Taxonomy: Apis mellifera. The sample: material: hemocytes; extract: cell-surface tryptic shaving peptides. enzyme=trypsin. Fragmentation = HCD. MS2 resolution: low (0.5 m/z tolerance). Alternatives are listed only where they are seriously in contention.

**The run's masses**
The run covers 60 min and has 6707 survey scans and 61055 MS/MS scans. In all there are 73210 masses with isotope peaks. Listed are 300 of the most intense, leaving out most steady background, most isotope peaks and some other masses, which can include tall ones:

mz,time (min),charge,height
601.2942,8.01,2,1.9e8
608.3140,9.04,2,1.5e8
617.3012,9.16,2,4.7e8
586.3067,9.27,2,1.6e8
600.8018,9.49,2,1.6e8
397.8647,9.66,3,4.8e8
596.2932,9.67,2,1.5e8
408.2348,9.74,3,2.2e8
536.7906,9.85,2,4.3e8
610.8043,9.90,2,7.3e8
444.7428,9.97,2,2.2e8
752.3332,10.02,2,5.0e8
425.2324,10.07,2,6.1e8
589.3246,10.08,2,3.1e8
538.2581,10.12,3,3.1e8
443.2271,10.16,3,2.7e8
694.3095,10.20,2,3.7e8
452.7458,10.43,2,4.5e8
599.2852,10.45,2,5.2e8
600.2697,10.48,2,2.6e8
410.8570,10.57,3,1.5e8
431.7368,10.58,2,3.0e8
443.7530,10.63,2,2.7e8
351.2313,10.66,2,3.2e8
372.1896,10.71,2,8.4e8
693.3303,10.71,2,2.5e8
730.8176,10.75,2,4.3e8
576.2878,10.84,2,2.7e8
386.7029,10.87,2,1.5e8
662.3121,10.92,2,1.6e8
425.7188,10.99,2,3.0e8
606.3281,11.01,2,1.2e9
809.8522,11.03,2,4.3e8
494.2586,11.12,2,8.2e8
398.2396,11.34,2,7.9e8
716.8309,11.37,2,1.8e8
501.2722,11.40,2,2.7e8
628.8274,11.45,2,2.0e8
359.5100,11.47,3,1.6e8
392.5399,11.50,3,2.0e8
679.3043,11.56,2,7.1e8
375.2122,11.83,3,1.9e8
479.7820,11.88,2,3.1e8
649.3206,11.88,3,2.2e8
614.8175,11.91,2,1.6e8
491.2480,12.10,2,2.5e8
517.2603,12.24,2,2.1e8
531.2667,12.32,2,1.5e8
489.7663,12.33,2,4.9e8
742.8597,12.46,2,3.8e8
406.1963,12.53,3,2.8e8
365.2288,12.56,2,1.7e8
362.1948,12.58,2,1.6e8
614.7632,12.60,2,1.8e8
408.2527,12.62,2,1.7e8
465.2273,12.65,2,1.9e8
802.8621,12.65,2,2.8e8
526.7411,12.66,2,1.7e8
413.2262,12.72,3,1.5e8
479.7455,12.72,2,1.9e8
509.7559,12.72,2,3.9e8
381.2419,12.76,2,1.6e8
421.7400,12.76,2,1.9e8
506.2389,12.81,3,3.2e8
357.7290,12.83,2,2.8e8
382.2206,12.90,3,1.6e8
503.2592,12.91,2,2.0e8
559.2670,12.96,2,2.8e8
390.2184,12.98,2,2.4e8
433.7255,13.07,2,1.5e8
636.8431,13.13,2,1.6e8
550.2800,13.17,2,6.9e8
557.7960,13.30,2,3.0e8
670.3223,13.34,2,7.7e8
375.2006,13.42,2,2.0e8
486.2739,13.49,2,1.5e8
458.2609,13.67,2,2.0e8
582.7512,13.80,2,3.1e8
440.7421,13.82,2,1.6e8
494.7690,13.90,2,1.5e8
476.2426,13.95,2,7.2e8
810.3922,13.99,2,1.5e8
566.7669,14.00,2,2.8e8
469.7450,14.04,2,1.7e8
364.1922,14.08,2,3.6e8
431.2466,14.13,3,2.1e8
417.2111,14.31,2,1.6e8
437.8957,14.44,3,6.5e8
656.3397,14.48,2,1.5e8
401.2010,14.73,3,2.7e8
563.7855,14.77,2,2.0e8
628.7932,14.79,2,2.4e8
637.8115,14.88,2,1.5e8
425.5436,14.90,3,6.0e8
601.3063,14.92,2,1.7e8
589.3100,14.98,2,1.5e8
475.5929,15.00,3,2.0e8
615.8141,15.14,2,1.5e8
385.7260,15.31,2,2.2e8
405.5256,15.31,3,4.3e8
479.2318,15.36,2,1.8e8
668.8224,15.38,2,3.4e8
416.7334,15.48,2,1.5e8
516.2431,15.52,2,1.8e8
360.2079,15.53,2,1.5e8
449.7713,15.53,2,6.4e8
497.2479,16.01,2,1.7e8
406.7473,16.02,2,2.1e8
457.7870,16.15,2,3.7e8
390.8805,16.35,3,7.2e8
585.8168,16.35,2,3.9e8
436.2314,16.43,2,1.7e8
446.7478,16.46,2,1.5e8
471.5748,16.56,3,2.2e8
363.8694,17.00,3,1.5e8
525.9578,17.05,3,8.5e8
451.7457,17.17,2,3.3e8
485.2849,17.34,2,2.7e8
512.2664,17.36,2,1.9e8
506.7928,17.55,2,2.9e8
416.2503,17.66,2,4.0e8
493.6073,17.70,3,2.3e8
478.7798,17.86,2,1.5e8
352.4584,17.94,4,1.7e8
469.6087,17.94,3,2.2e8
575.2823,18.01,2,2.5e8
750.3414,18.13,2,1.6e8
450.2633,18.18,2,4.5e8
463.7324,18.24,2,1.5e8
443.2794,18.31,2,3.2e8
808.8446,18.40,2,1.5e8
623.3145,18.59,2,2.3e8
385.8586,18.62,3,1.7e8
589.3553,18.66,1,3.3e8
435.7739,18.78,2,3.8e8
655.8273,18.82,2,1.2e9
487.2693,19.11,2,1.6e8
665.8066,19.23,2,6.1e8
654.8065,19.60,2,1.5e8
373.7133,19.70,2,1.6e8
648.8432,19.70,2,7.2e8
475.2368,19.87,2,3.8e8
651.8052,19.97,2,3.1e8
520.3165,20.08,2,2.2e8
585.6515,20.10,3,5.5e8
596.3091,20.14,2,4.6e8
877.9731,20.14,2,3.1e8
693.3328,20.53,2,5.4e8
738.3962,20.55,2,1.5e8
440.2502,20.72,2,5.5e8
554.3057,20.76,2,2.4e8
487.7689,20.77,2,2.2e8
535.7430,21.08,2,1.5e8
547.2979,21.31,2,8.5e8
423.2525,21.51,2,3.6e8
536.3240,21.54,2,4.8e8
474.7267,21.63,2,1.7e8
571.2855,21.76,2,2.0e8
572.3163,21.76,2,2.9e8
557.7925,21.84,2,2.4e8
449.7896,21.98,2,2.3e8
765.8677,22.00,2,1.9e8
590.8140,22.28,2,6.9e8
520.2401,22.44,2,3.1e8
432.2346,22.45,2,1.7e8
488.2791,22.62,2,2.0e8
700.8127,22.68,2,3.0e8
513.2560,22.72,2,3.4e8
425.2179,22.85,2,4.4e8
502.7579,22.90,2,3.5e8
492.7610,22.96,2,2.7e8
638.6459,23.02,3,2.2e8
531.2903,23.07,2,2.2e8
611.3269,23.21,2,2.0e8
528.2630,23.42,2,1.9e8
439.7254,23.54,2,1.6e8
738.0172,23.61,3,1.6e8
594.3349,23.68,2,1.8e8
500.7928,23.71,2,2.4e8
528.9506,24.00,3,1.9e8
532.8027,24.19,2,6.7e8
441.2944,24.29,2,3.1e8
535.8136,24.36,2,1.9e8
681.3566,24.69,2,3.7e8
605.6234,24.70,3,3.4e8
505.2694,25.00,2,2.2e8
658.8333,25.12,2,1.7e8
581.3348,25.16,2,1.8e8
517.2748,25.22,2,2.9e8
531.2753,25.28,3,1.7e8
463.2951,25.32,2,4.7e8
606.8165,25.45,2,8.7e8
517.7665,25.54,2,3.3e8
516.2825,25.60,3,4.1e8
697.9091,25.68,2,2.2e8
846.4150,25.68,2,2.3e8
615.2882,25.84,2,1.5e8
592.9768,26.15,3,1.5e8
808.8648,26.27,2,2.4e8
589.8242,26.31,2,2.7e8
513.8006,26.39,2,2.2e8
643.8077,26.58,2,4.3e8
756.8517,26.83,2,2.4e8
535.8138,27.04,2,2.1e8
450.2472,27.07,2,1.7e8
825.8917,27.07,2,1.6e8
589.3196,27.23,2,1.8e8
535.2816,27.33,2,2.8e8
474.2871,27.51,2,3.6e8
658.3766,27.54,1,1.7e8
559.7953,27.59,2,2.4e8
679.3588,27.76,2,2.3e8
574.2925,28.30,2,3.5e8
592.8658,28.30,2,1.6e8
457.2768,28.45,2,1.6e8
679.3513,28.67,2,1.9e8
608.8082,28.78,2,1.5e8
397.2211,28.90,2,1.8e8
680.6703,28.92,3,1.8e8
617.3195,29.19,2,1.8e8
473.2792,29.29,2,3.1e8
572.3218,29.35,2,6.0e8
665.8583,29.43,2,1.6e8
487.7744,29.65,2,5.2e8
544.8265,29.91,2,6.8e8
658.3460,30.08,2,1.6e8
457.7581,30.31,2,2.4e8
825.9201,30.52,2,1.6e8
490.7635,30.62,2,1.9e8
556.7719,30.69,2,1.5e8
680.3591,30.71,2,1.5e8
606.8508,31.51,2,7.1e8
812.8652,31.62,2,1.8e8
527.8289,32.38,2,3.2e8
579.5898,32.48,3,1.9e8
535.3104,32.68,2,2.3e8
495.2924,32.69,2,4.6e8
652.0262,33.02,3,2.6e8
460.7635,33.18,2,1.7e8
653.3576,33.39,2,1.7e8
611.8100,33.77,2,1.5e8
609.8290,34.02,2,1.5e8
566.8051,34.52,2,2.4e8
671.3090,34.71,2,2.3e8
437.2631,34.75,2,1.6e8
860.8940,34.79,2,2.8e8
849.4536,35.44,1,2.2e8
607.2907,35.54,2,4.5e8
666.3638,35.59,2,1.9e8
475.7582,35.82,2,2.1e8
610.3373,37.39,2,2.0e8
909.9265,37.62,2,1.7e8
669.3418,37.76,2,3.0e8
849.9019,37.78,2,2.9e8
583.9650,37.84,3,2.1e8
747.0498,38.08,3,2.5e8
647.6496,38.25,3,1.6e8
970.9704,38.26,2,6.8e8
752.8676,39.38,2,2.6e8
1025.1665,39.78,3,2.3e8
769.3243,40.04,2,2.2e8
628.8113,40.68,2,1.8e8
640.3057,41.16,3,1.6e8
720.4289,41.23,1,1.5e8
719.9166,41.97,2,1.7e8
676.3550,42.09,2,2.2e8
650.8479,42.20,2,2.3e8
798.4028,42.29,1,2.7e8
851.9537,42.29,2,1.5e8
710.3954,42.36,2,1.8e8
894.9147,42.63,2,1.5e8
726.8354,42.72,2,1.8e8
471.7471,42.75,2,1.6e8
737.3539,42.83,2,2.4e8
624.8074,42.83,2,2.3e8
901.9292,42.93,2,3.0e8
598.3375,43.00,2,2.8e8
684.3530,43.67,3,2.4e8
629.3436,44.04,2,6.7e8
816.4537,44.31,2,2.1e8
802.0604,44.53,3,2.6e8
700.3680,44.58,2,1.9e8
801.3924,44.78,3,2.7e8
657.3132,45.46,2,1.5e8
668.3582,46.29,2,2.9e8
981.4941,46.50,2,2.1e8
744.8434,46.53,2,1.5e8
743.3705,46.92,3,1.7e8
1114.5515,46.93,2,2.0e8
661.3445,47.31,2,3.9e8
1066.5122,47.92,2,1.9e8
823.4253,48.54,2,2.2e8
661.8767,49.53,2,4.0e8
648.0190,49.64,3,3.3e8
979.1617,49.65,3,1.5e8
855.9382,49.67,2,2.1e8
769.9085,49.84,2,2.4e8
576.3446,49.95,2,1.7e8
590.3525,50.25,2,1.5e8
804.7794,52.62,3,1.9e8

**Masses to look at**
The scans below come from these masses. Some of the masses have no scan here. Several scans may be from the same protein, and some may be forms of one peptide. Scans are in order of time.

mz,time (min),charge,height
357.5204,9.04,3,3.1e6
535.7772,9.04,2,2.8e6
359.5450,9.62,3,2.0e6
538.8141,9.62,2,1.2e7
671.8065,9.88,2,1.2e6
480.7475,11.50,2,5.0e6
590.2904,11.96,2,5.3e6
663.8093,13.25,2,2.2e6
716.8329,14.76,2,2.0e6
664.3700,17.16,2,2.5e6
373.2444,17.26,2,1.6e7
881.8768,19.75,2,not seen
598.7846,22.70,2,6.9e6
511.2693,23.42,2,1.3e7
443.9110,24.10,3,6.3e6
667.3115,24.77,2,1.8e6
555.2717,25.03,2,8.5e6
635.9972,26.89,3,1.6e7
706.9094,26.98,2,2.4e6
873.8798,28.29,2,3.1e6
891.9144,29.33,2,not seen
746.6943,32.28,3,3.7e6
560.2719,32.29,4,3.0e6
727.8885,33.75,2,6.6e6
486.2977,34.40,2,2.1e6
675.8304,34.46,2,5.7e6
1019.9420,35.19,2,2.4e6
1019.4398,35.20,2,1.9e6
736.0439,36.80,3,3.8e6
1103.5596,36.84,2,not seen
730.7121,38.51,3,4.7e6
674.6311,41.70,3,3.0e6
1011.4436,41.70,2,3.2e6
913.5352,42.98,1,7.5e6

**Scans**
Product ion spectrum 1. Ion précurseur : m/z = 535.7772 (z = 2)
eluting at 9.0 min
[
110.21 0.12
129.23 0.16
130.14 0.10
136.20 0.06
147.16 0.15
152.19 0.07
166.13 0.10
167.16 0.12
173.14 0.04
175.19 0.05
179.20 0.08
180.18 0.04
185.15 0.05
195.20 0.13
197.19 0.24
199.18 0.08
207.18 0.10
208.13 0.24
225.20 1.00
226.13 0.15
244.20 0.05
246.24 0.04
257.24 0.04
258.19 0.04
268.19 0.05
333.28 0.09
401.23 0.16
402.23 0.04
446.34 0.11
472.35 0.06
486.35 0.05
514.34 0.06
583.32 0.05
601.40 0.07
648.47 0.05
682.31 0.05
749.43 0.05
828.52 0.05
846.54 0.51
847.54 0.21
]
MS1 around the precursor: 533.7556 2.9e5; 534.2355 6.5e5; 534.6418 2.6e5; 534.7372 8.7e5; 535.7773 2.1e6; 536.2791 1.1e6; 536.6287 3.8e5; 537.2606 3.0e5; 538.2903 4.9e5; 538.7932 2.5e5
Peak assignments: 110.21 = Imm-H, 129.23 = y1-H2O, 147.16 = y1, 197.19 = a2, 207.18 = b2-H2O, 208.13 = b2-NH3, 225.20 = b2, 246.24 = y2, 333.28 = y3, 446.34 = y4, 648.47 = y6, 749.43 = y7, 828.52 = y8-H2O, 846.54 = y8, 847.54 = y8 isotope
Peptide: SHPTSDLSVK (secure, 99%)
Protein: Serine protease K12H4.7 (LOC411889, A0A7M7GKS8)

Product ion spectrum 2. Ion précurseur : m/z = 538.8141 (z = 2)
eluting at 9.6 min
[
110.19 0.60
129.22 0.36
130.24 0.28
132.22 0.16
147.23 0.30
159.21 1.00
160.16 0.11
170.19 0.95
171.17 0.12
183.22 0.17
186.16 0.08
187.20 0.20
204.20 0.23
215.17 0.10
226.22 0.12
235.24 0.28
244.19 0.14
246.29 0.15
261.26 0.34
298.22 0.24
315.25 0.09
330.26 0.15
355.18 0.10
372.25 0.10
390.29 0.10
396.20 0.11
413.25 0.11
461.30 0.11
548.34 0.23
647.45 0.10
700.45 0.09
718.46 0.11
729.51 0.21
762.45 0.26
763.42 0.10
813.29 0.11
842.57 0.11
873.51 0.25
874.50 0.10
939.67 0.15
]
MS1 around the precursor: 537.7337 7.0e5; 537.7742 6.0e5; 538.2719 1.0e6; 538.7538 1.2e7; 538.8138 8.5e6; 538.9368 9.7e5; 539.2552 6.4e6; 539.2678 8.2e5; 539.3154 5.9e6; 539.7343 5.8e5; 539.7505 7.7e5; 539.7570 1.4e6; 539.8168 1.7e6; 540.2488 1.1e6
Peak assignments: 129.22 = y1-H2O, 147.23 = y1, 235.24 = b2, 246.29 = y2, 330.26 = b3-H2O, 700.45 = b7-H2O, 718.46 = b7, 729.51 = y7, 842.57 = y8, 939.67 = y9
Peptide: HPIGQQGIVK (secure, 99%)
Protein: Serine protease K12H4.7 (LOC411889, A0A7M7GKS8)

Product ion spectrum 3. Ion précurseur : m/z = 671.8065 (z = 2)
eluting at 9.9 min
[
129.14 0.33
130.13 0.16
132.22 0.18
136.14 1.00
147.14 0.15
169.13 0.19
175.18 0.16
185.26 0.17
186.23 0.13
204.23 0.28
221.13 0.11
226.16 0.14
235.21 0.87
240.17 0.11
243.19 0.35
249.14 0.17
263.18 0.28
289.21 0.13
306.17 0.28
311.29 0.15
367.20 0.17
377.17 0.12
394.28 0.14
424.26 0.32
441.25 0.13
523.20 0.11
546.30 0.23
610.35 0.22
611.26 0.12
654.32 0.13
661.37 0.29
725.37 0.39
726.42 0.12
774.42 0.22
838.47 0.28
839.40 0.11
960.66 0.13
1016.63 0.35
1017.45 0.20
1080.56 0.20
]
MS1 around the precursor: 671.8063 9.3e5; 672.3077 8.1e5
Peak assignments: 175.18 = y1, 235.21 = a2, 263.18 = b2, 289.21 = y2, 377.17 = b3, 523.20 = y4, 610.35 = y5, 611.26 = y5 isotope, 725.37 = y6, 726.42 = y6 isotope, 838.47 = y7, 839.40 = y7 isotope, 1080.56 = y9
Peptide: YVNQLDSSM(ox)NR (secure, 99%)
Protein: Nuclear pore complex protein Nup205 (411918, A0A7M7TFE8)

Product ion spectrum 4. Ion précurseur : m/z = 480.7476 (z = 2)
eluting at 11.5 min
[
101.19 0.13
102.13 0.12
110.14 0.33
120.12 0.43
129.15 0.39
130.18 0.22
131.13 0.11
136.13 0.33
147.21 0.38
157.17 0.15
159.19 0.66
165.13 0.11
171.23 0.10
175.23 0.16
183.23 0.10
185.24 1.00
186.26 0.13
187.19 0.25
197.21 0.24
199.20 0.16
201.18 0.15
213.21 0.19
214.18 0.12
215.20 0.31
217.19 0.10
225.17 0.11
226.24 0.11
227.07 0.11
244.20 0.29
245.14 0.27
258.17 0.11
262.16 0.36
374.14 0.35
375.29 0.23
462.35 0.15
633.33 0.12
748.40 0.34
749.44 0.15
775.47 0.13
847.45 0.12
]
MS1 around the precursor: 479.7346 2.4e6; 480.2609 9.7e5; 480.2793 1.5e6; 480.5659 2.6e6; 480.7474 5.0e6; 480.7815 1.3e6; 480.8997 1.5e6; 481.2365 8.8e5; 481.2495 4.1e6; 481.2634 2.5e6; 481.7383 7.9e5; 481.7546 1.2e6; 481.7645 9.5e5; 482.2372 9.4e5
Peak assignments: 129.15 = y1-H2O, 147.21 = y1, 185.24 = a2, 213.21 = b2, 244.20 = y2-H2O, 262.16 = y2, 375.29 = y3, 633.33 = y5, 748.40 = y6, 749.44 = y6 isotope, 847.45 = y7
Peptide: LVDEELDK (probable, 95%)
Protein: Nuclear pore complex protein Nup205 (411918, A0A7M7TFE8)

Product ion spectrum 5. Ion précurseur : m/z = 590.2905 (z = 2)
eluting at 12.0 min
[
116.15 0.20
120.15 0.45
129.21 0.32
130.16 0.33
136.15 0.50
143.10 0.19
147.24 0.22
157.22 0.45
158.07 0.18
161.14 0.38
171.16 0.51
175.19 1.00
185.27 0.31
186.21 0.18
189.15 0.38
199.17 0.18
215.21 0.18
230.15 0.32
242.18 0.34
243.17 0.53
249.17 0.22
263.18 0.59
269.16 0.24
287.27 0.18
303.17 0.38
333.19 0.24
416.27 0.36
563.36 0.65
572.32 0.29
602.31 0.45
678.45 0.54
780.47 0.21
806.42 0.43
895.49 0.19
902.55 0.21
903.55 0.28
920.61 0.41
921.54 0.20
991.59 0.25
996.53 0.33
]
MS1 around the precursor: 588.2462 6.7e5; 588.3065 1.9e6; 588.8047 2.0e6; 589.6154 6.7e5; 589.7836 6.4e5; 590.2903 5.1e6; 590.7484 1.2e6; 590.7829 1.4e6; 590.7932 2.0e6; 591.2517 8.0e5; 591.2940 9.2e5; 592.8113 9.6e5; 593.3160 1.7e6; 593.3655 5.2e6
Peak assignments: 120.15 = Imm-F, 157.22 = y1-H2O, 161.14 = a2, 171.16 = b2-H2O, 175.19 = y1, 189.15 = b2, 242.18 = b3-H2O, 303.17 = y2, 416.27 = y3, 563.36 = y4, 678.45 = y5, 806.42 = y6, 902.55 = y7-H2O, 903.55 = y7-NH3, 920.61 = y7, 921.54 = y7 isotope, 991.59 = y8
Peptide: TSANQDFIQR (secure, 99%)
Protein: Nuclear pore complex protein Nup205 (411918, A0A7M7TFE8)

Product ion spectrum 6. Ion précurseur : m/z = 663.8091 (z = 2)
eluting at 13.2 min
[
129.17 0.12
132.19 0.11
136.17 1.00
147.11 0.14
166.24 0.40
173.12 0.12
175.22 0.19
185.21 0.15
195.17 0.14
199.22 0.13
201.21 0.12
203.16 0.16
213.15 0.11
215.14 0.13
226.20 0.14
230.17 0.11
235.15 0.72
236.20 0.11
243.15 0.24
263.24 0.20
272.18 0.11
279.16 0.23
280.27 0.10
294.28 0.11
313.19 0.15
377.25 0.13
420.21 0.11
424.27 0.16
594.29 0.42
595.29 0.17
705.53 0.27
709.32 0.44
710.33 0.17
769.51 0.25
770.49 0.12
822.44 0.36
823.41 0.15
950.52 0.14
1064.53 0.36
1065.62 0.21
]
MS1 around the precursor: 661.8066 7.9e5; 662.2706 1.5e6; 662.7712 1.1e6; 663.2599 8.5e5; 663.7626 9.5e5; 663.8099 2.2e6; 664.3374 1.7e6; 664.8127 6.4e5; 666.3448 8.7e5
Compared with scan 3, the neutral mass is about 15.99 Da lighter. The peaks in common include scan 3's b2, b3 and y1. Moved by the same mass: that scan's y5 to 594.29, y6 to 709.32, y7 to 822.44, y9 to 1064.53.
Peak assignments: 175.22 = y1, 235.15 = a2, 263.24 = b2, 272.18 = y2-NH3, 377.25 = b3, 420.21 = y3, 594.29 = y5, 595.29 = y5 isotope, 709.32 = y6, 710.33 = y6 isotope, 822.44 = y7, 823.41 = y7 isotope, 950.52 = y8, 1064.53 = y9, 1065.62 = y9 isotope
Peptide: YVNQLDSSMNR (secure, 99%)
Protein: Nuclear pore complex protein Nup205 (411918, A0A7M7TFE8)

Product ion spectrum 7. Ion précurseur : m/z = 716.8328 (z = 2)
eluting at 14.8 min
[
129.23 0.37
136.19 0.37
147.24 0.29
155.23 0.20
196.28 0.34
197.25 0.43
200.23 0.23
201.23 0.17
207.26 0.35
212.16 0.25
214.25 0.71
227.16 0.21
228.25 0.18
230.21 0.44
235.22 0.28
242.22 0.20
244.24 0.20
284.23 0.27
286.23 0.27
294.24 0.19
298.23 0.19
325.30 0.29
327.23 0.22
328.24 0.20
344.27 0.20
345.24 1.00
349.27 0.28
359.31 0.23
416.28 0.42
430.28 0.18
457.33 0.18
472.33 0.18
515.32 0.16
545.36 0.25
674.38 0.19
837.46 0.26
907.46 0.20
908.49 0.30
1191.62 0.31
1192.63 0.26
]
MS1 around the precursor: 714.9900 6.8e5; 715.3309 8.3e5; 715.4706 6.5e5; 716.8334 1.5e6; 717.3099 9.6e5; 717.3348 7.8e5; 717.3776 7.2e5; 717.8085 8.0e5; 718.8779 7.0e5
Peak assignments: 129.23 = y1-H2O, 136.19 = Imm-Y, 147.24 = y1, 214.25 = a2, 242.22 = b2, 244.24 = y2-H2O, 359.31 = y3, 416.28 = y4, 545.36 = y5, 674.38 = y6, 837.46 = y7, 908.49 = y8, 1191.62 = y11, 1192.63 = y11 isotope
Peptide: QIGPEAYEEGPDK (secure, 99%)
Protein: Nuclear pore complex protein Nup205 (411918, A0A7M7TFE8)

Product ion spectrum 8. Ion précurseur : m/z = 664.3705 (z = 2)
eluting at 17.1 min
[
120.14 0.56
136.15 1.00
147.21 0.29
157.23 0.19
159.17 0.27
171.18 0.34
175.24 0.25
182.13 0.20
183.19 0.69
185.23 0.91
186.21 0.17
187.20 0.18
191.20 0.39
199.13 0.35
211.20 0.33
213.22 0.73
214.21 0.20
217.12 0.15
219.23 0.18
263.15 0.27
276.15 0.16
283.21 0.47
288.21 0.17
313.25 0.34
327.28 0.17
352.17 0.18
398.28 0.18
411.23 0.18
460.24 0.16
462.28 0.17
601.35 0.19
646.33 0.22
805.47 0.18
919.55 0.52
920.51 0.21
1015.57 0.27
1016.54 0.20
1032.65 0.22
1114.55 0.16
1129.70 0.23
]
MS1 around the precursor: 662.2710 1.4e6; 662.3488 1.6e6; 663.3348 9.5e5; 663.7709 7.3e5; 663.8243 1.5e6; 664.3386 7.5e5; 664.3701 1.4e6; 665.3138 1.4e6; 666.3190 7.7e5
Peak assignments: 157.23 = y1-H2O, 171.18 = a2, 175.24 = y1, 199.13 = b2, 288.21 = y2, 460.24 = y8²⁺, 805.47 = y7, 919.55 = y8, 920.51 = y8 isotope, 1015.57 = y9-NH3, 1016.54 = y9-NH3 isotope, 1032.65 = y9, 1129.70 = y10
Peptide: VVPLNTSNQSLR (probable, 95%)
Protein: Protein lin-54 homolog isoform X1 (LOC409483, A0A7M7MSD1)

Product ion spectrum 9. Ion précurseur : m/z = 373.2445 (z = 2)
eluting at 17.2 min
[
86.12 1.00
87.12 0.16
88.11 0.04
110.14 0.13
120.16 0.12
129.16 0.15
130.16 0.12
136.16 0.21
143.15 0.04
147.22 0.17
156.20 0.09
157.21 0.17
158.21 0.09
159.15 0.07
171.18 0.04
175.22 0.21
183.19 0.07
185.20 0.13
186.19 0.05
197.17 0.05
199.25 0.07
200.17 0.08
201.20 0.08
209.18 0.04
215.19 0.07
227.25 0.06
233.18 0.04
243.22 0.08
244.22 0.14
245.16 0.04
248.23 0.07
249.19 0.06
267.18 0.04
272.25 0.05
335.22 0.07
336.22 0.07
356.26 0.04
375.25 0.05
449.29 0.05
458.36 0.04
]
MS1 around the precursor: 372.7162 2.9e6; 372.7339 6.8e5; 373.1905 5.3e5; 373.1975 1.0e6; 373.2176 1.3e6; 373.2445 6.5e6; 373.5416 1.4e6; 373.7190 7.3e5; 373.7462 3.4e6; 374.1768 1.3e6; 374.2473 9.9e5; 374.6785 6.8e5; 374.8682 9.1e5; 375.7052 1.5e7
Peak assignments: 129.16 = y1-H2O, 147.22 = y1, 157.21 = a2, 185.20 = b2, 248.23 = y2, 335.22 = y3
Peptide: LAILSTK (uncertain, 40%)
Protein: Serine protease K12H4.7 (LOC411889, A0A7M7GKS8), if the peptide is right

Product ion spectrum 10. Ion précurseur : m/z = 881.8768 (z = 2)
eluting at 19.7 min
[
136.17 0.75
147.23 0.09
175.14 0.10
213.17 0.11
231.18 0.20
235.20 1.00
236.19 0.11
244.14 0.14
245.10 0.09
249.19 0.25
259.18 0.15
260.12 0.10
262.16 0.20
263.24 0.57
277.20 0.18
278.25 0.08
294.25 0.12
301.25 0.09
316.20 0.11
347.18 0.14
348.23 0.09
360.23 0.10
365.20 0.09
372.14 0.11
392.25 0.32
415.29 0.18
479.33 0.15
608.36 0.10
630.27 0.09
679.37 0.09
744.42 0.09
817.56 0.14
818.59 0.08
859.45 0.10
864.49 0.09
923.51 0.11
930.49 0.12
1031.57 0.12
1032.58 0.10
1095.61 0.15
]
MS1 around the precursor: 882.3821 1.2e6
Peak assignments: 147.23 = y1, 235.20 = a2, 263.24 = b2, 277.20 = y2-NH3, 294.25 = y2, 347.18 = y3-H2O, 365.20 = y3, 392.25 = b3, 479.33 = y4, 608.36 = y5, 679.37 = y6, 923.51 = y8, 1095.61 = y10
Peptide: YVEFETADEAENAM(ox)K (secure, 99%)
Protein: RNA-binding protein with serine-rich domain 1 (551707, A0A7M7GTW2)

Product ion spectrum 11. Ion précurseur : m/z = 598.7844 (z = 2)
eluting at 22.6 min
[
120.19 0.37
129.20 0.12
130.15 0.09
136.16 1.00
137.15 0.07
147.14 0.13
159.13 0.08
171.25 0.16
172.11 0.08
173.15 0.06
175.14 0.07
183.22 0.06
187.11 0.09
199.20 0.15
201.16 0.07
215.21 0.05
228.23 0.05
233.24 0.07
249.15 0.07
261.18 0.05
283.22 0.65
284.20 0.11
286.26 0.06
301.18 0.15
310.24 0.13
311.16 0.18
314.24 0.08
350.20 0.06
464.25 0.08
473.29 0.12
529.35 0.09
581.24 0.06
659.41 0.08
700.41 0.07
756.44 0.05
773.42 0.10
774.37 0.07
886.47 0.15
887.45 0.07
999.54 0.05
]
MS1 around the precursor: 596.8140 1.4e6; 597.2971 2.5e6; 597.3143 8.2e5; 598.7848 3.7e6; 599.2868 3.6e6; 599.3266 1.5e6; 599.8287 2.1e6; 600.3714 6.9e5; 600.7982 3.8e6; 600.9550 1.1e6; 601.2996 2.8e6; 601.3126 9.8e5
Peak assignments: 120.19 = Imm-F, 129.20 = y1-H2O, 147.14 = y1, 283.22 = a2, 310.24 = y2, 311.16 = b2, 473.29 = y3, 659.41 = y5, 756.44 = y6-NH3, 773.42 = y6, 886.47 = y7, 887.45 = b7
Peptide: YFINGEYYK (secure, 99%)
Protein: Serine protease K12H4.7 (LOC411889, A0A7M7GKS8)

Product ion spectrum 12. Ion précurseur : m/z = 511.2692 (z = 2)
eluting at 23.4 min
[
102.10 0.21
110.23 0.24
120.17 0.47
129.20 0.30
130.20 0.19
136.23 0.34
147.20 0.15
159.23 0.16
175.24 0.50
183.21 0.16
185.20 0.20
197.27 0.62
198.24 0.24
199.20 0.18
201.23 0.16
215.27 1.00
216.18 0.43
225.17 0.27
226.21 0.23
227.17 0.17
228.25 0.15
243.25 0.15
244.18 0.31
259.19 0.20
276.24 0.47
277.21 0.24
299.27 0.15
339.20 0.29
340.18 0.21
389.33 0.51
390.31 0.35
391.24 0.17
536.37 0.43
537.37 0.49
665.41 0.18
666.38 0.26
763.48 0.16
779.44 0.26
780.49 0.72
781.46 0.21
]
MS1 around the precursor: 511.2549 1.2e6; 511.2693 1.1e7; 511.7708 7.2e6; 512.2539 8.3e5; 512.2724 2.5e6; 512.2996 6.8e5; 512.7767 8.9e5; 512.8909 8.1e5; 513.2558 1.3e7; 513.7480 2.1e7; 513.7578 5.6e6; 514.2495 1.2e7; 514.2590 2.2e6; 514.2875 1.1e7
Peak assignments: 136.23 = Imm-Y, 175.24 = y1, 244.18 = b2, 259.19 = y2-NH3, 276.24 = y2, 389.33 = y3, 536.37 = b4
Peptide: KDEYPLTR (favoured, 65%)
Protein: Nuclear pore complex protein Nup205 (411918, A0A7M7TFE8), if the peptide is right

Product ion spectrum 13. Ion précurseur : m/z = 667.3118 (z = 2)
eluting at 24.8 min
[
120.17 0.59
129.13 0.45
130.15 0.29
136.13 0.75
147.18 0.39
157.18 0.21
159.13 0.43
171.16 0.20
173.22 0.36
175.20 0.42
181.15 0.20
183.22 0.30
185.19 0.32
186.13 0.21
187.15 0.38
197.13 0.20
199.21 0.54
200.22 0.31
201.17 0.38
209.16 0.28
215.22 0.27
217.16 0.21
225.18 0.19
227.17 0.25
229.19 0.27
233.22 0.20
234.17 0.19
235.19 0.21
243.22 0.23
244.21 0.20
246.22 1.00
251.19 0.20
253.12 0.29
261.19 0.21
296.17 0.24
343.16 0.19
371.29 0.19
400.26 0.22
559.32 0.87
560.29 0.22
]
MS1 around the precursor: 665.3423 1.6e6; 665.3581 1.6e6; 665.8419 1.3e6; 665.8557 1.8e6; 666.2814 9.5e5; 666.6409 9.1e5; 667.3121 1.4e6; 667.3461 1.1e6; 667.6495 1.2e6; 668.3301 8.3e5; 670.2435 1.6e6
Peak assignments: 157.18 = y1-H2O, 175.20 = y1, 229.19 = y2-NH3, 233.22 = a2, 243.22 = b2-H2O, 246.22 = y2, 261.19 = b2, 559.32 = y5, 560.29 = y5 isotope
Peptide: FLDHFDPTDAR (uncertain, 50%)
Protein: Serine protease K12H4.7 (LOC411889, A0A7M7GKS8), if the peptide is right

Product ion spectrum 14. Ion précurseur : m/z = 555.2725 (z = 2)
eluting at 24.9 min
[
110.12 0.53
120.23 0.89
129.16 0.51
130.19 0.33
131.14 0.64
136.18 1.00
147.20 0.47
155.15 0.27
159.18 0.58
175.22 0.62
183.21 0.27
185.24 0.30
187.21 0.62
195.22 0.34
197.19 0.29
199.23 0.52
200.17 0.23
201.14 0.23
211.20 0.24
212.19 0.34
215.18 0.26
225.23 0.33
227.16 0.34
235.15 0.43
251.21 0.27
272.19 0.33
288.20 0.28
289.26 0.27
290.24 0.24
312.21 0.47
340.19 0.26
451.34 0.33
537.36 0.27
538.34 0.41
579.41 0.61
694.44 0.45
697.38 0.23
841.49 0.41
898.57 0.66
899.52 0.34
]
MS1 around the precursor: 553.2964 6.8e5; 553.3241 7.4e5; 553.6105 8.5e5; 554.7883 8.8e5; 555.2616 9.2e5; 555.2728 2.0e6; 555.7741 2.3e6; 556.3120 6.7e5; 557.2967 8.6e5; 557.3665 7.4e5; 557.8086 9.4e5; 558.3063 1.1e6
Peak assignments: 120.23 = Imm-F, 136.18 = Imm-Y, 175.22 = y1, 212.19 = b2, 251.21 = b3-H2O, 288.20 = y2, 451.34 = y3, 579.41 = y4, 694.44 = y5, 841.49 = y6, 898.57 = y7, 899.52 = y7 isotope
Peptide: NPGFDQYLR (secure, 99%)
Protein: Nuclear pore complex protein Nup205 (411918, A0A7M7TFE8)

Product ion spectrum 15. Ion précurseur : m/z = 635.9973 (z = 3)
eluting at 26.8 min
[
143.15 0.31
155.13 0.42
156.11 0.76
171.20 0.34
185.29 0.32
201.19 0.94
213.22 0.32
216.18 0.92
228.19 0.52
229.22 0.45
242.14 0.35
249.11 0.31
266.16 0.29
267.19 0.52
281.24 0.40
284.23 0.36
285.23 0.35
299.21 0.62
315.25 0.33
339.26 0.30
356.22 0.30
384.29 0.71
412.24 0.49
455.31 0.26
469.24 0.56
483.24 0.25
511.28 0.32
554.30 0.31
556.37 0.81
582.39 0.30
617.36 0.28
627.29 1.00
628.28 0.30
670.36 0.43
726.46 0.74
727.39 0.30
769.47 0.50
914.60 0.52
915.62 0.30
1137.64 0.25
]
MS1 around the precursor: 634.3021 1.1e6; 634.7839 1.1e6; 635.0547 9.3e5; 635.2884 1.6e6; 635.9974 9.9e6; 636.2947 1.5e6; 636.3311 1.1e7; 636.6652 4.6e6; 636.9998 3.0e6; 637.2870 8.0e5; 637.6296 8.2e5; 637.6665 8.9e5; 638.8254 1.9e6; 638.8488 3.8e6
Peak assignments: none made
Peptide: unidentified

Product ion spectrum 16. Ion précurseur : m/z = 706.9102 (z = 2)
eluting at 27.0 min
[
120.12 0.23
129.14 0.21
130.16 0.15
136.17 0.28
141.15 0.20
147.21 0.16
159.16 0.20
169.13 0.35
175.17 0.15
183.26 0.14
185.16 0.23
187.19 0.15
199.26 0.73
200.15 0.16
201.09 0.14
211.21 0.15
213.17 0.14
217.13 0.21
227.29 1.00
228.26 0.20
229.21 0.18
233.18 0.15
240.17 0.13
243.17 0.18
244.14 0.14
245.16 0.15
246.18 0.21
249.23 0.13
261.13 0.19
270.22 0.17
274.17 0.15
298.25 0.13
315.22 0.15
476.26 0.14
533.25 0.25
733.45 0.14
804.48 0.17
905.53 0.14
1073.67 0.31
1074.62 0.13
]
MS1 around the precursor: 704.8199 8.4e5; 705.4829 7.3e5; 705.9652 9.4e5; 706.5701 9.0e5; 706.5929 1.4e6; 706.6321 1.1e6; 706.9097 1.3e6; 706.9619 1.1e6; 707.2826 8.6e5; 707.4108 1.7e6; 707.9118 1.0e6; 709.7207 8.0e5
Peak assignments: 129.14 = y1-H2O, 147.21 = y1, 199.26 = a2, 217.13 = y2-NH3, 227.29 = b2, 476.26 = y4, 533.25 = y5, 733.45 = y7, 804.48 = y8, 905.53 = y9, 1073.67 = y11, 1074.62 = y11 isotope
Peptide: LLIPATATVGNQSK (secure, 99%)
Protein: Protein lin-54 homolog isoform X1 (LOC409483, A0A7M7MSD1)

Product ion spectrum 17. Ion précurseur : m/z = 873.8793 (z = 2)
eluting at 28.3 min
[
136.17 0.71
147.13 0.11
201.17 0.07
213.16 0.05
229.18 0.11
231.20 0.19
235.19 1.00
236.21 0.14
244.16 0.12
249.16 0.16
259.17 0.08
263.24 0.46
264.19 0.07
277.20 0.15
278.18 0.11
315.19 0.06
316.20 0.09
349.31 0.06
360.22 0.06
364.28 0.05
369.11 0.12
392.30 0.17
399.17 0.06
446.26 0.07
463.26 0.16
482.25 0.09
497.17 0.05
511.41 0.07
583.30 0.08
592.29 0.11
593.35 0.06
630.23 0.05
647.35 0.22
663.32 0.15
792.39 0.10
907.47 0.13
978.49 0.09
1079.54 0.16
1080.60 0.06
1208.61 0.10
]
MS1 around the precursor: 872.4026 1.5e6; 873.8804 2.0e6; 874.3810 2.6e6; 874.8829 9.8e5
Against scan 10, this peptide measures about 16.00 Da lighter. Shared peaks include scan 10's b2, b3 and y1. Moved by the same mass: scan 10's y2 to 278.18, y3 to 349.31, y4 to 463.26, y5 to 592.29, y6 to 663.32.
Peak assignments: 147.13 = y1, 235.19 = a2, 263.24 = b2, 278.18 = y2, 349.31 = y3, 364.28 = a3, 392.30 = b3, 446.26 = y4-NH3, 463.26 = y4, 511.41 = a4, 592.29 = y5, 663.32 = y6, 792.39 = y7, 907.47 = y8, 978.49 = y9, 1079.54 = y10, 1080.60 = y10 isotope, 1208.61 = y11
Peptide: YVEFETADEAENAMK (secure, 99%)
Protein: RNA-binding protein with serine-rich domain 1 (551707, A0A7M7GTW2)

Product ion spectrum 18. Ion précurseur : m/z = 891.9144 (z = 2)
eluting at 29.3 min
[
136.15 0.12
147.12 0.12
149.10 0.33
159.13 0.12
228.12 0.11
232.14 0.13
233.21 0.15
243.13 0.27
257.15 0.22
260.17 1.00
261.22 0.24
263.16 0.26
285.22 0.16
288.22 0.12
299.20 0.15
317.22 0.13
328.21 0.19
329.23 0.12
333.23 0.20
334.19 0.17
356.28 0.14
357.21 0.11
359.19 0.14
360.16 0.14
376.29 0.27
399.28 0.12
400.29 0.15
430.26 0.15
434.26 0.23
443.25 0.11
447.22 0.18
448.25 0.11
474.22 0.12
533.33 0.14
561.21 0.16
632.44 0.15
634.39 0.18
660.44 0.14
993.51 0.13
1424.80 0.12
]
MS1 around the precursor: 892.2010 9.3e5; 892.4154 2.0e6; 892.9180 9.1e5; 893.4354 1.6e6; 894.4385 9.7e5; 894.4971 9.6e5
Peak assignments: 147.12 = y1, 159.13 = Imm-W, 232.14 = a2, 243.13 = b2-NH3, 260.17 = b2, 333.23 = y2, 359.19 = b3, 434.26 = y3, 533.33 = y4 or b5, 634.39 = y5, 660.44 = y12-H2O²⁺ or b7-NH3, 993.51 = y8, 1424.80 = y13
Peptide: MQVSSGSIDEDTVTWK (secure, 99%)
Protein: Nuclear pore complex protein Nup205 (411918, A0A7M7TFE8)

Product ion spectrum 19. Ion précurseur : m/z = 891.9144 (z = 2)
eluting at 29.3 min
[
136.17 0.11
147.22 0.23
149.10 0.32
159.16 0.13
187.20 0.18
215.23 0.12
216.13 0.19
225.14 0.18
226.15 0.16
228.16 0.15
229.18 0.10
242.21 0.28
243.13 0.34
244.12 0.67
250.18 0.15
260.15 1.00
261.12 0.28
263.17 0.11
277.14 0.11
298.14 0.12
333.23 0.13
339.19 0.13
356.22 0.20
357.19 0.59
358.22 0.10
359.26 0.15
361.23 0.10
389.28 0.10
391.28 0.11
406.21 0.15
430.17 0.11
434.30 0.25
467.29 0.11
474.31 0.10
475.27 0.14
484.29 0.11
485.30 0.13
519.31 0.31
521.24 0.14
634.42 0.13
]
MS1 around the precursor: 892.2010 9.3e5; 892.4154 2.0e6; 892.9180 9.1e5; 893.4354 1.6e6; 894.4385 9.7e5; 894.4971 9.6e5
Same precursor as scan 18 and at about the same time. The peaks in common include scan 18's b2, b3, y1, y2, y3 and y5.
Peak assignments: 147.22 = y1, 159.16 = Imm-W, 242.21 = b2-H2O, 243.13 = b2-NH3, 260.15 = b2, 333.23 = y2, 359.26 = b3, 434.30 = y3, 634.42 = y5
Peptide: MQVSSGSIDEDTVTWK (probable, 90%)
Protein: Nuclear pore complex protein Nup205 (411918, A0A7M7TFE8)

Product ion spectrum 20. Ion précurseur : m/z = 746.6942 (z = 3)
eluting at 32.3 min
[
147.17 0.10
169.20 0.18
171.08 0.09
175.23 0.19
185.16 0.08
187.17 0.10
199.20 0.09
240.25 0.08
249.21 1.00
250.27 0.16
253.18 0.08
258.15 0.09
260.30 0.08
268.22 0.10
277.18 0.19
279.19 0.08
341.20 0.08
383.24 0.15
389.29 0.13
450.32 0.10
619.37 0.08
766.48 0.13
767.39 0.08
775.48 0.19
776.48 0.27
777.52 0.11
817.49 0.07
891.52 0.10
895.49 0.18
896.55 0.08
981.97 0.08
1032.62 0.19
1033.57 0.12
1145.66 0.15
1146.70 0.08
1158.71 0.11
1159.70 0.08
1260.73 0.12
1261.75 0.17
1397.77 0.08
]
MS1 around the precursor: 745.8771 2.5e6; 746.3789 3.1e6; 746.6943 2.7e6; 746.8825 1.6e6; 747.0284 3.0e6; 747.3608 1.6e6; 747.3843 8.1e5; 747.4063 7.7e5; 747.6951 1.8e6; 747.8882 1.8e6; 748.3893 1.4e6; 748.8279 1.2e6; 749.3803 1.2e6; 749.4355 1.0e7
Peak assignments: 175.23 = y1, 249.21 = a2, 277.18 = b2, 389.29 = y3, 619.37 = y5, 766.48 = y6, 767.39 = y6 isotope, 895.49 = y7, 896.55 = y7 isotope, 1032.62 = y8 or b18²⁺, 1145.66 = y9, 1146.70 = y9 isotope, 1260.73 = y10, 1397.77 = y11
Peptide: YITSSSTTHDLHEFTETLR (secure, 99%)
Protein: Nuclear pore complex protein Nup205 (411918, A0A7M7TFE8)

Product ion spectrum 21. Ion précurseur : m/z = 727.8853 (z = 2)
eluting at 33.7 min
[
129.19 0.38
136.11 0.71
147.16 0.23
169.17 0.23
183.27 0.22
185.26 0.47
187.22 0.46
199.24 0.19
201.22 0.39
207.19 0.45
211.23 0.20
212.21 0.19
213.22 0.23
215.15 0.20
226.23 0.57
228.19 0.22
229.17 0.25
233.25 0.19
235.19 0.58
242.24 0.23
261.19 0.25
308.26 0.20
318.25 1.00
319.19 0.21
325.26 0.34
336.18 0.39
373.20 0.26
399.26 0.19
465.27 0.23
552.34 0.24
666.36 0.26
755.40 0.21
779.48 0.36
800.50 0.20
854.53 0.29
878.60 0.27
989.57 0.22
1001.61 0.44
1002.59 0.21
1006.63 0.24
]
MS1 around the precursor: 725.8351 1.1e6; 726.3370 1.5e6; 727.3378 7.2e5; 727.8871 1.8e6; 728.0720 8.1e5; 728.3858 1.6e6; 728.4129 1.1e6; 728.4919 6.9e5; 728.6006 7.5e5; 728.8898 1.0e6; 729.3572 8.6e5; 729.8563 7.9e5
Peak assignments: 129.19 = y1-H2O, 147.16 = y1, 207.19 = a2, 235.19 = b2, 261.19 = y2, 308.26 = a3, 318.25 = y3, 336.18 = b3, 465.27 = y4, 552.34 = y5, 666.36 = y6, 779.48 = y7, 878.60 = y8, 989.57 = y9-NH3, 1006.63 = y9
Peptide: YATIQVINSFGNK (secure, 99%)
Protein: Nuclear pore complex protein Nup205 (411918, A0A7M7TFE8)

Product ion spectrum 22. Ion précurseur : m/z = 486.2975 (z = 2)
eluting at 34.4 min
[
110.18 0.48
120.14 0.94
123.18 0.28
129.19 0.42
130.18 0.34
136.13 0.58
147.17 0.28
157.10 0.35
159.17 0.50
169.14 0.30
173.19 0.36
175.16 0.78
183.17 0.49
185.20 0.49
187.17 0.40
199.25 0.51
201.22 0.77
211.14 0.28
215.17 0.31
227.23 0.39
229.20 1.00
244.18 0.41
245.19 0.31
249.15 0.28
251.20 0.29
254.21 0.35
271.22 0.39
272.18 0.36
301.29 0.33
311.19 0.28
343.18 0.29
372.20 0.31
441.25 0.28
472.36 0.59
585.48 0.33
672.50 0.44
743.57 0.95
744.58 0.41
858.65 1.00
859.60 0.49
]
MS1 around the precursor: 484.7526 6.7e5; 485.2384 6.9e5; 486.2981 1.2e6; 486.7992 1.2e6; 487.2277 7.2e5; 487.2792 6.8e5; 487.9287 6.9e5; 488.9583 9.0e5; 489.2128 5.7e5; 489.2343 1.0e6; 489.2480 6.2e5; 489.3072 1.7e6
Peak assignments: 175.16 = y1, 201.22 = a2, 211.14 = b2-H2O, 229.20 = b2, 472.36 = y4, 585.48 = y5, 672.50 = y6, 743.57 = y7, 744.58 = y7 isotope, 858.65 = y8, 859.60 = y8 isotope
Peptide: IDASLALLR (secure, 98%)
Protein: Nuclear pore complex protein Nup205 (411918, A0A7M7TFE8)

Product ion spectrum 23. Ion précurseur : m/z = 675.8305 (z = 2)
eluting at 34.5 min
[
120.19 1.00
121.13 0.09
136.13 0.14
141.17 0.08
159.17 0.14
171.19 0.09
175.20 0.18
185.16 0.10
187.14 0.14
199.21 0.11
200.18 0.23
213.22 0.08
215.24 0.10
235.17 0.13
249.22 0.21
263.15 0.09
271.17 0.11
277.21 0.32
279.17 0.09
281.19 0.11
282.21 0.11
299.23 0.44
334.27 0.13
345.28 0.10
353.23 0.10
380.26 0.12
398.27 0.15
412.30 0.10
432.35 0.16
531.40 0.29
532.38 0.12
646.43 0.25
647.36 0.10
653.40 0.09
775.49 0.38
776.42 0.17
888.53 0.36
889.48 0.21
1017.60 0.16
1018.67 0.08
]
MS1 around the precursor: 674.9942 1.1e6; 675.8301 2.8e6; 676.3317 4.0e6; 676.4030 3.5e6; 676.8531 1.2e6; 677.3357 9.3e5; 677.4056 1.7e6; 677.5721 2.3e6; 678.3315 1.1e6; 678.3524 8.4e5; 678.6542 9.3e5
Peak assignments: 120.19 = Imm-F, 159.17 = a2, 175.20 = y1, 187.14 = b2, 271.17 = y2-NH3, 334.27 = b3, 345.28 = y3, 432.35 = y4, 531.40 = y5, 532.38 = y5 isotope, 646.43 = y6, 647.36 = y6 isotope, 775.49 = y7, 776.42 = y7 isotope, 888.53 = y8, 889.48 = y8 isotope, 1017.60 = y9, 1018.67 = y9 isotope
Peptide: ADFELEDVSGIR (secure, 99%)
Protein: Nuclear pore complex protein Nup205 (411918, A0A7M7TFE8)

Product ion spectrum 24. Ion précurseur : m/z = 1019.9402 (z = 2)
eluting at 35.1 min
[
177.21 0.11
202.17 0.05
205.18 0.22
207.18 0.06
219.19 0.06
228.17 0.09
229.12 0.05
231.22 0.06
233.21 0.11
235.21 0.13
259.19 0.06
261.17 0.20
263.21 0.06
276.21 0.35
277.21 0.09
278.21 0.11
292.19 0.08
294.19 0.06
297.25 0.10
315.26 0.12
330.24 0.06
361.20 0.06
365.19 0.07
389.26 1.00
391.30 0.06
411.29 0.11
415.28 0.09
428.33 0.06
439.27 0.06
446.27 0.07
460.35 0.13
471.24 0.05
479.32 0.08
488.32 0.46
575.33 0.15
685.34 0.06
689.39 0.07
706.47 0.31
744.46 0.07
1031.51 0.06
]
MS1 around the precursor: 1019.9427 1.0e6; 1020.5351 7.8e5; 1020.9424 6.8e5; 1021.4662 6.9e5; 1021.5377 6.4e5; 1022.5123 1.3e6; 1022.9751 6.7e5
Peak assignments: 177.21 = a2, 205.18 = b2, 259.19 = b3-NH3, 276.21 = b3, 294.19 = y2, 365.19 = y3, 411.29 = a4, 439.27 = b4, 479.32 = y4
Peptide: GFAYVEFETADEAENAM(ox)K selected as M+1 (favoured, 65%)
Protein: RNA-binding protein with serine-rich domain 1 (551707, A0A7M7GTW2), if the peptide is right

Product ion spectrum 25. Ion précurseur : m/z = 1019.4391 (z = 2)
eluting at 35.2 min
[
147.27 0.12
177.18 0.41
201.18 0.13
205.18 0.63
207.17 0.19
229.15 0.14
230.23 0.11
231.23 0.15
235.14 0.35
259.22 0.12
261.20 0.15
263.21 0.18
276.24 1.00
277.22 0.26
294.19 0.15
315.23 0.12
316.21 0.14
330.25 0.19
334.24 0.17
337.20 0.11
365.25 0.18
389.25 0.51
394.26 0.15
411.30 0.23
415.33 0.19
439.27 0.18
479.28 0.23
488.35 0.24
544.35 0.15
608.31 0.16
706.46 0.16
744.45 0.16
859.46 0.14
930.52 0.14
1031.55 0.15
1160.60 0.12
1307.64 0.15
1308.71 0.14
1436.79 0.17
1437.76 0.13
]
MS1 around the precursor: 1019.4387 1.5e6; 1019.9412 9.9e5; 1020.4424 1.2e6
Compared with scan 10, this peptide measures about 275.12 Da heavier. Shared peaks include scan 10's y1, y2, y3, y4 and y5.
Peak assignments: 147.27 = y1, 177.18 = a2, 205.18 = b2, 276.24 = b3 or y2-H2O, 294.19 = y2, 365.25 = y3, 411.30 = a4, 439.27 = b4, 479.28 = y4, 608.31 = y5
Peptide: GFAYVEFETADEAENAM(ox)K (probable, 90%)
Protein: RNA-binding protein with serine-rich domain 1 (551707, A0A7M7GTW2)

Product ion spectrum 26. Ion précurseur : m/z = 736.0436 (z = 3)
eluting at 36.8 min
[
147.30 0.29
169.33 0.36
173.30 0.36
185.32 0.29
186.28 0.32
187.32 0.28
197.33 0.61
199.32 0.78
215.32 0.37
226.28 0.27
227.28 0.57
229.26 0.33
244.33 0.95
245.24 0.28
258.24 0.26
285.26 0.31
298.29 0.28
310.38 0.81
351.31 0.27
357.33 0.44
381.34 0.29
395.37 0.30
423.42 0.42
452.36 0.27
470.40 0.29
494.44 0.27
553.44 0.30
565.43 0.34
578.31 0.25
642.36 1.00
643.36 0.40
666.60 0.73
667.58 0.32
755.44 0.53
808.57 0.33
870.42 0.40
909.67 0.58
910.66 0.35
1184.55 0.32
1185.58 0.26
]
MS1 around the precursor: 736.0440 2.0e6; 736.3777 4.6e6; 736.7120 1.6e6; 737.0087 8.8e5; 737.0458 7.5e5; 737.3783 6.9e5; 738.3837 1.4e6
Peak assignments: 147.30 = y1, 226.28 = y2-H2O, 229.26 = b4²⁺, 244.33 = y2, 285.26 = b2 or y5²⁺, 357.33 = y3, 452.36 = y4-H2O, 470.40 = y4, 642.36 = b6, 643.36 = b6 isotope, 666.60 = y6, 667.58 = y6 isotope, 755.44 = b7, 808.57 = y8, 870.42 = b8, 909.67 = y9, 910.66 = y9 isotope, 1184.55 = b11, 1185.58 = b11 isotope
Peptide: HM(ox)DGGQIDGQEITAAPVLLPK (secure, 99%)
Protein: RNA-binding protein with serine-rich domain 1 (551707, A0A7M7GTW2)

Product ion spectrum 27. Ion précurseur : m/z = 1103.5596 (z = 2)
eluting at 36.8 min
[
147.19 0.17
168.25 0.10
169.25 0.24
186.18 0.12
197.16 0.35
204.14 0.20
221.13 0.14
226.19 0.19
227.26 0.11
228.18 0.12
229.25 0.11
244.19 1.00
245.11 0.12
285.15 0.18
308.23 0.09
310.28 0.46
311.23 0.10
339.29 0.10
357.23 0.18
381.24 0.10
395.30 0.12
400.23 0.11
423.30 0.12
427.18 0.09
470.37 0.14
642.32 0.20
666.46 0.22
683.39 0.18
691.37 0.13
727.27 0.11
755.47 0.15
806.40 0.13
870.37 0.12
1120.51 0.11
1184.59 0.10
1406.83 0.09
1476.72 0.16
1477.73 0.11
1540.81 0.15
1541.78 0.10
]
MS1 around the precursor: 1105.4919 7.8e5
Same neutral mass as scan 26, at another charge and at about the same time. Shared peaks include scan 26's b7, b8, b11, y1, y2, y3, y4 and y6.
Peak assignments: 147.19 = y1, 226.19 = y2-H2O, 244.19 = y2, 285.15 = b2, 339.29 = y3-H2O, 357.23 = y3, 400.23 = b3, 470.37 = y4, 642.32 = b6, 666.46 = y6, 727.27 = a7, 755.47 = b7, 870.37 = b8, 1184.59 = b11, 1540.81 = b15, 1541.78 = b15 isotope
Peptide: HM(ox)DGGQIDGQEITAAPVLLPK (secure, 99%)
Protein: RNA-binding protein with serine-rich domain 1 (551707, A0A7M7GTW2)

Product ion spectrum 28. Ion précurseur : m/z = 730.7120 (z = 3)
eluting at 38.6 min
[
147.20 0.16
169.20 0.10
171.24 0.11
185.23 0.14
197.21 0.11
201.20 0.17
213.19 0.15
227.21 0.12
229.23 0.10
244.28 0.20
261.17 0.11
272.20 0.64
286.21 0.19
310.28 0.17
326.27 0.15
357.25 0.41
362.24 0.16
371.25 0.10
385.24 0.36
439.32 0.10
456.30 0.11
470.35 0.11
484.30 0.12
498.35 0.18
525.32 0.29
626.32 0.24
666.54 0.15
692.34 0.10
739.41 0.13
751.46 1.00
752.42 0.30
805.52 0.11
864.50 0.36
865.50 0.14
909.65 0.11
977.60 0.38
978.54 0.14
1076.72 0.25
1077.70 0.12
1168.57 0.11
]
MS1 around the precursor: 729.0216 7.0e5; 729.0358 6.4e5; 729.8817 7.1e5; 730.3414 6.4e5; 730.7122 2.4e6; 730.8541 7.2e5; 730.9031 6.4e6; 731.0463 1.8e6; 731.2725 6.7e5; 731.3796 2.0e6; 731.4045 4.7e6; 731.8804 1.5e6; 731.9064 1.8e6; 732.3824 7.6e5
Compared with scan 27, this peptide measures about 15.99 Da lighter. Shared peaks include scan 27's y1, y2, y3, y4 and y6. Moved by the same mass: that scan's b6 to 626.32, b7 to 739.41, b11 to 1168.57.
Peak assignments: 147.20 = y1, 227.21 = y2-NH3, 244.28 = y2, 357.25 = y3, 456.30 = b9²⁺, 470.35 = y4, 498.35 = b5, 626.32 = b6, 666.54 = y6, 739.41 = b7, 909.65 = y9, 1168.57 = b11
Peptide: HMDGGQIDGQEITAAPVLLPK (secure, 99%)
Protein: RNA-binding protein with serine-rich domain 1 (551707, A0A7M7GTW2)

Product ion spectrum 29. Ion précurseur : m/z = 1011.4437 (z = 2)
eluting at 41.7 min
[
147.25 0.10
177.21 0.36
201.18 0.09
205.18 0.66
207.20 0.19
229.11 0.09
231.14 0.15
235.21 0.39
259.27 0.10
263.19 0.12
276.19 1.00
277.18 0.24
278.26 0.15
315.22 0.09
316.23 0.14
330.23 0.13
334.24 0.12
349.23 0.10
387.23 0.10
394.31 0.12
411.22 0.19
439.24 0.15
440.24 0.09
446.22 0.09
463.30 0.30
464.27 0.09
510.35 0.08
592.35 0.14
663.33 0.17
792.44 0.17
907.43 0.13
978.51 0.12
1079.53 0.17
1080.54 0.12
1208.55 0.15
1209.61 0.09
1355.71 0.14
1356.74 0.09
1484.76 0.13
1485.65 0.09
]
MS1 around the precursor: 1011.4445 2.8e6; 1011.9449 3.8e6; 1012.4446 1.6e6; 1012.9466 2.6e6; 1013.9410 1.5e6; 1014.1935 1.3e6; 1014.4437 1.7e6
Compared with scan 25, this peptide measures about 15.99 Da lighter. Shared peaks include scan 25's b2, b4 and y1. Moved by the same mass: that scan's y2 to 278.26, y3 to 349.23, y4 to 463.30, y5 to 592.35.
Peak assignments: 147.25 = y1, 177.21 = a2, 205.18 = b2, 276.19 = b3, 278.26 = y2, 349.23 = y3, 411.22 = a4, 439.24 = b4, 446.22 = y4-NH3, 463.30 = y4, 464.27 = y4 isotope, 510.35 = a5, 592.35 = y5, 663.33 = y6, 792.44 = y7, 907.43 = y8, 978.51 = y9, 1079.53 = y10, 1080.54 = y10 isotope, 1208.55 = y11, 1209.61 = y11 isotope, 1355.71 = y12, 1356.74 = y12 isotope, 1484.76 = y13, 1485.65 = y13 isotope
Peptide: GFAYVEFETADEAENAMK (secure, 99%)
Protein: RNA-binding protein with serine-rich domain 1 (551707, A0A7M7GTW2)

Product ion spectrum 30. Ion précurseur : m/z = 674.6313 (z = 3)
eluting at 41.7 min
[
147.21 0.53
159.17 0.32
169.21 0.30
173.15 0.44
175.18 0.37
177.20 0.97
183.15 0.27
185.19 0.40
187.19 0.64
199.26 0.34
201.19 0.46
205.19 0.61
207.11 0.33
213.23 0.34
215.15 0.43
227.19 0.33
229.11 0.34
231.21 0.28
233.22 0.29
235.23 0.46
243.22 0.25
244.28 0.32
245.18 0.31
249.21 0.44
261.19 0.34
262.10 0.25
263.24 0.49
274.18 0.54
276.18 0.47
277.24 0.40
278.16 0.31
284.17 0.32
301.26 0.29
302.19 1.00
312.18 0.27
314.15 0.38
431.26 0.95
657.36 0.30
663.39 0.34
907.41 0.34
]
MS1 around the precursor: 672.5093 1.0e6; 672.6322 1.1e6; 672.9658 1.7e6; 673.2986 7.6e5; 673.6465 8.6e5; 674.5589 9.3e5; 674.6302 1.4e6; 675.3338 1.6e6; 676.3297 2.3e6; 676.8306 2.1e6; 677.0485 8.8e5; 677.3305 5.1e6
Same neutral mass as scan 29, in a different charge state and at about the same time. Shared peaks include that scan's b2, b3, y1, y6 and y8.
Peak assignments: 147.21 = y1, 177.20 = a2, 187.19 = b2-H2O, 205.19 = b2, 276.18 = b3, 663.39 = y6, 907.41 = y8
Peptide: GFAYVEFETADEAENAMK (probable, 90%)
Protein: RNA-binding protein with serine-rich domain 1 (551707, A0A7M7GTW2)

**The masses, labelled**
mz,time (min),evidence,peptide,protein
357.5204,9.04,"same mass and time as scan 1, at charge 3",SHPTSDLSVK,Serine protease K12H4.7 (A0A7M7GKS8)
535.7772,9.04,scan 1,SHPTSDLSVK,Serine protease K12H4.7 (A0A7M7GKS8)
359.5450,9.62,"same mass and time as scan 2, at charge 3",HPIGQQGIVK,Serine protease K12H4.7 (A0A7M7GKS8)
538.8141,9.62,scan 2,HPIGQQGIVK,Serine protease K12H4.7 (A0A7M7GKS8)
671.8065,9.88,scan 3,YVNQLDSSM(ox)NR,Nuclear pore complex protein Nup205 (A0A7M7TFE8)
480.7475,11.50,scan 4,LVDEELDK,Nuclear pore complex protein Nup205 (A0A7M7TFE8)
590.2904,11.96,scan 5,TSANQDFIQR,Nuclear pore complex protein Nup205 (A0A7M7TFE8)
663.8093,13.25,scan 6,YVNQLDSSMNR,Nuclear pore complex protein Nup205 (A0A7M7TFE8)
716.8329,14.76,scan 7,QIGPEAYEEGPDK,Nuclear pore complex protein Nup205 (A0A7M7TFE8)
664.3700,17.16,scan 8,VVPLNTSNQSLR,Protein lin-54 homolog isoform X1 (A0A7M7MSD1)
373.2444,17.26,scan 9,LAILSTK (only a guess),"Serine protease K12H4.7 (A0A7M7GKS8), if the peptide is right"
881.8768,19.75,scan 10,YVEFETADEAENAM(ox)K,RNA-binding protein with serine-rich domain 1 (A0A7M7GTW2)
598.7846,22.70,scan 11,YFINGEYYK,Serine protease K12H4.7 (A0A7M7GKS8)
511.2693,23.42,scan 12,KDEYPLTR (uncertain),"Nuclear pore complex protein Nup205 (A0A7M7TFE8), if the peptide is right"
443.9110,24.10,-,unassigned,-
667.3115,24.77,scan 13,FLDHFDPTDAR (uncertain),"Serine protease K12H4.7 (A0A7M7GKS8), if the peptide is right"
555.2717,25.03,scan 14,NPGFDQYLR,Nuclear pore complex protein Nup205 (A0A7M7TFE8)
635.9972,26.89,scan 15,unassigned,-
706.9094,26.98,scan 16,LLIPATATVGNQSK,Protein lin-54 homolog isoform X1 (A0A7M7MSD1)
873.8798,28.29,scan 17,YVEFETADEAENAMK,RNA-binding protein with serine-rich domain 1 (A0A7M7GTW2)
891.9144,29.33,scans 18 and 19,MQVSSGSIDEDTVTWK,Nuclear pore complex protein Nup205 (A0A7M7TFE8)
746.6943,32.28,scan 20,YITSSSTTHDLHEFTETLR,Nuclear pore complex protein Nup205 (A0A7M7TFE8)
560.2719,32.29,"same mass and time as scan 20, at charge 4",YITSSSTTHDLHEFTETLR,Nuclear pore complex protein Nup205 (A0A7M7TFE8)
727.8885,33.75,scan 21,YATIQVINSFGNK,Nuclear pore complex protein Nup205 (A0A7M7TFE8)
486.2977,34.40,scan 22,IDASLALLR,Nuclear pore complex protein Nup205 (A0A7M7TFE8)
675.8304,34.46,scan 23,ADFELEDVSGIR,Nuclear pore complex protein Nup205 (A0A7M7TFE8)
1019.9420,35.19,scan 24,GFAYVEFETADEAENAM(ox)K selected as M+1 (uncertain),"RNA-binding protein with serine-rich domain 1 (A0A7M7GTW2), if the peptide is right"
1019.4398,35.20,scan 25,GFAYVEFETADEAENAM(ox)K,RNA-binding protein with serine-rich domain 1 (A0A7M7GTW2)
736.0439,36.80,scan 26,HM(ox)DGGQIDGQEITAAPVLLPK,RNA-binding protein with serine-rich domain 1 (A0A7M7GTW2)
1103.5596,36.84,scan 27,HM(ox)DGGQIDGQEITAAPVLLPK,RNA-binding protein with serine-rich domain 1 (A0A7M7GTW2)
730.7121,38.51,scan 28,HMDGGQIDGQEITAAPVLLPK,RNA-binding protein with serine-rich domain 1 (A0A7M7GTW2)
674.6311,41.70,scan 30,GFAYVEFETADEAENAMK,RNA-binding protein with serine-rich domain 1 (A0A7M7GTW2)
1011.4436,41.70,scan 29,GFAYVEFETADEAENAMK,RNA-binding protein with serine-rich domain 1 (A0A7M7GTW2)
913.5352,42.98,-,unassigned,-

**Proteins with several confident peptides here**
- Scans 1, 2 and 11: 3 peptides of Serine protease K12H4.7 (LOC411889, A0A7M7GKS8). These scans cover residues 69-77, 124-133 and 240-249 of its 494 residues. Scans 9 and 13 may belong here too.
- Scans 3, 4, 5, 6, 7, 14, 18, 19, 20, 21, 22 and 23: 10 peptides of Nuclear pore complex protein Nup205 (411918, A0A7M7TFE8). These scans cover residues 25-43, 158-166, 254-266, 717-725, 1054-1063, 1366-1376, 1387-1399, 1614-1633 and 1835-1850 of its 1918 residues. Scan 12 may belong here too.
- Scans 8 and 16: 2 peptides of Protein lin-54 homolog isoform X1 (LOC409483, A0A7M7MSD1). These scans cover residues 478-489 and 504-517 of its 834 residues.
- Scans 10, 17, 25, 26, 27, 28, 29 and 30: 3 peptides of RNA-binding protein with serine-rich domain 1 (551707, A0A7M7GTW2). These scans cover residues 209-247 of its 326 residues. Scan 24 may belong here too.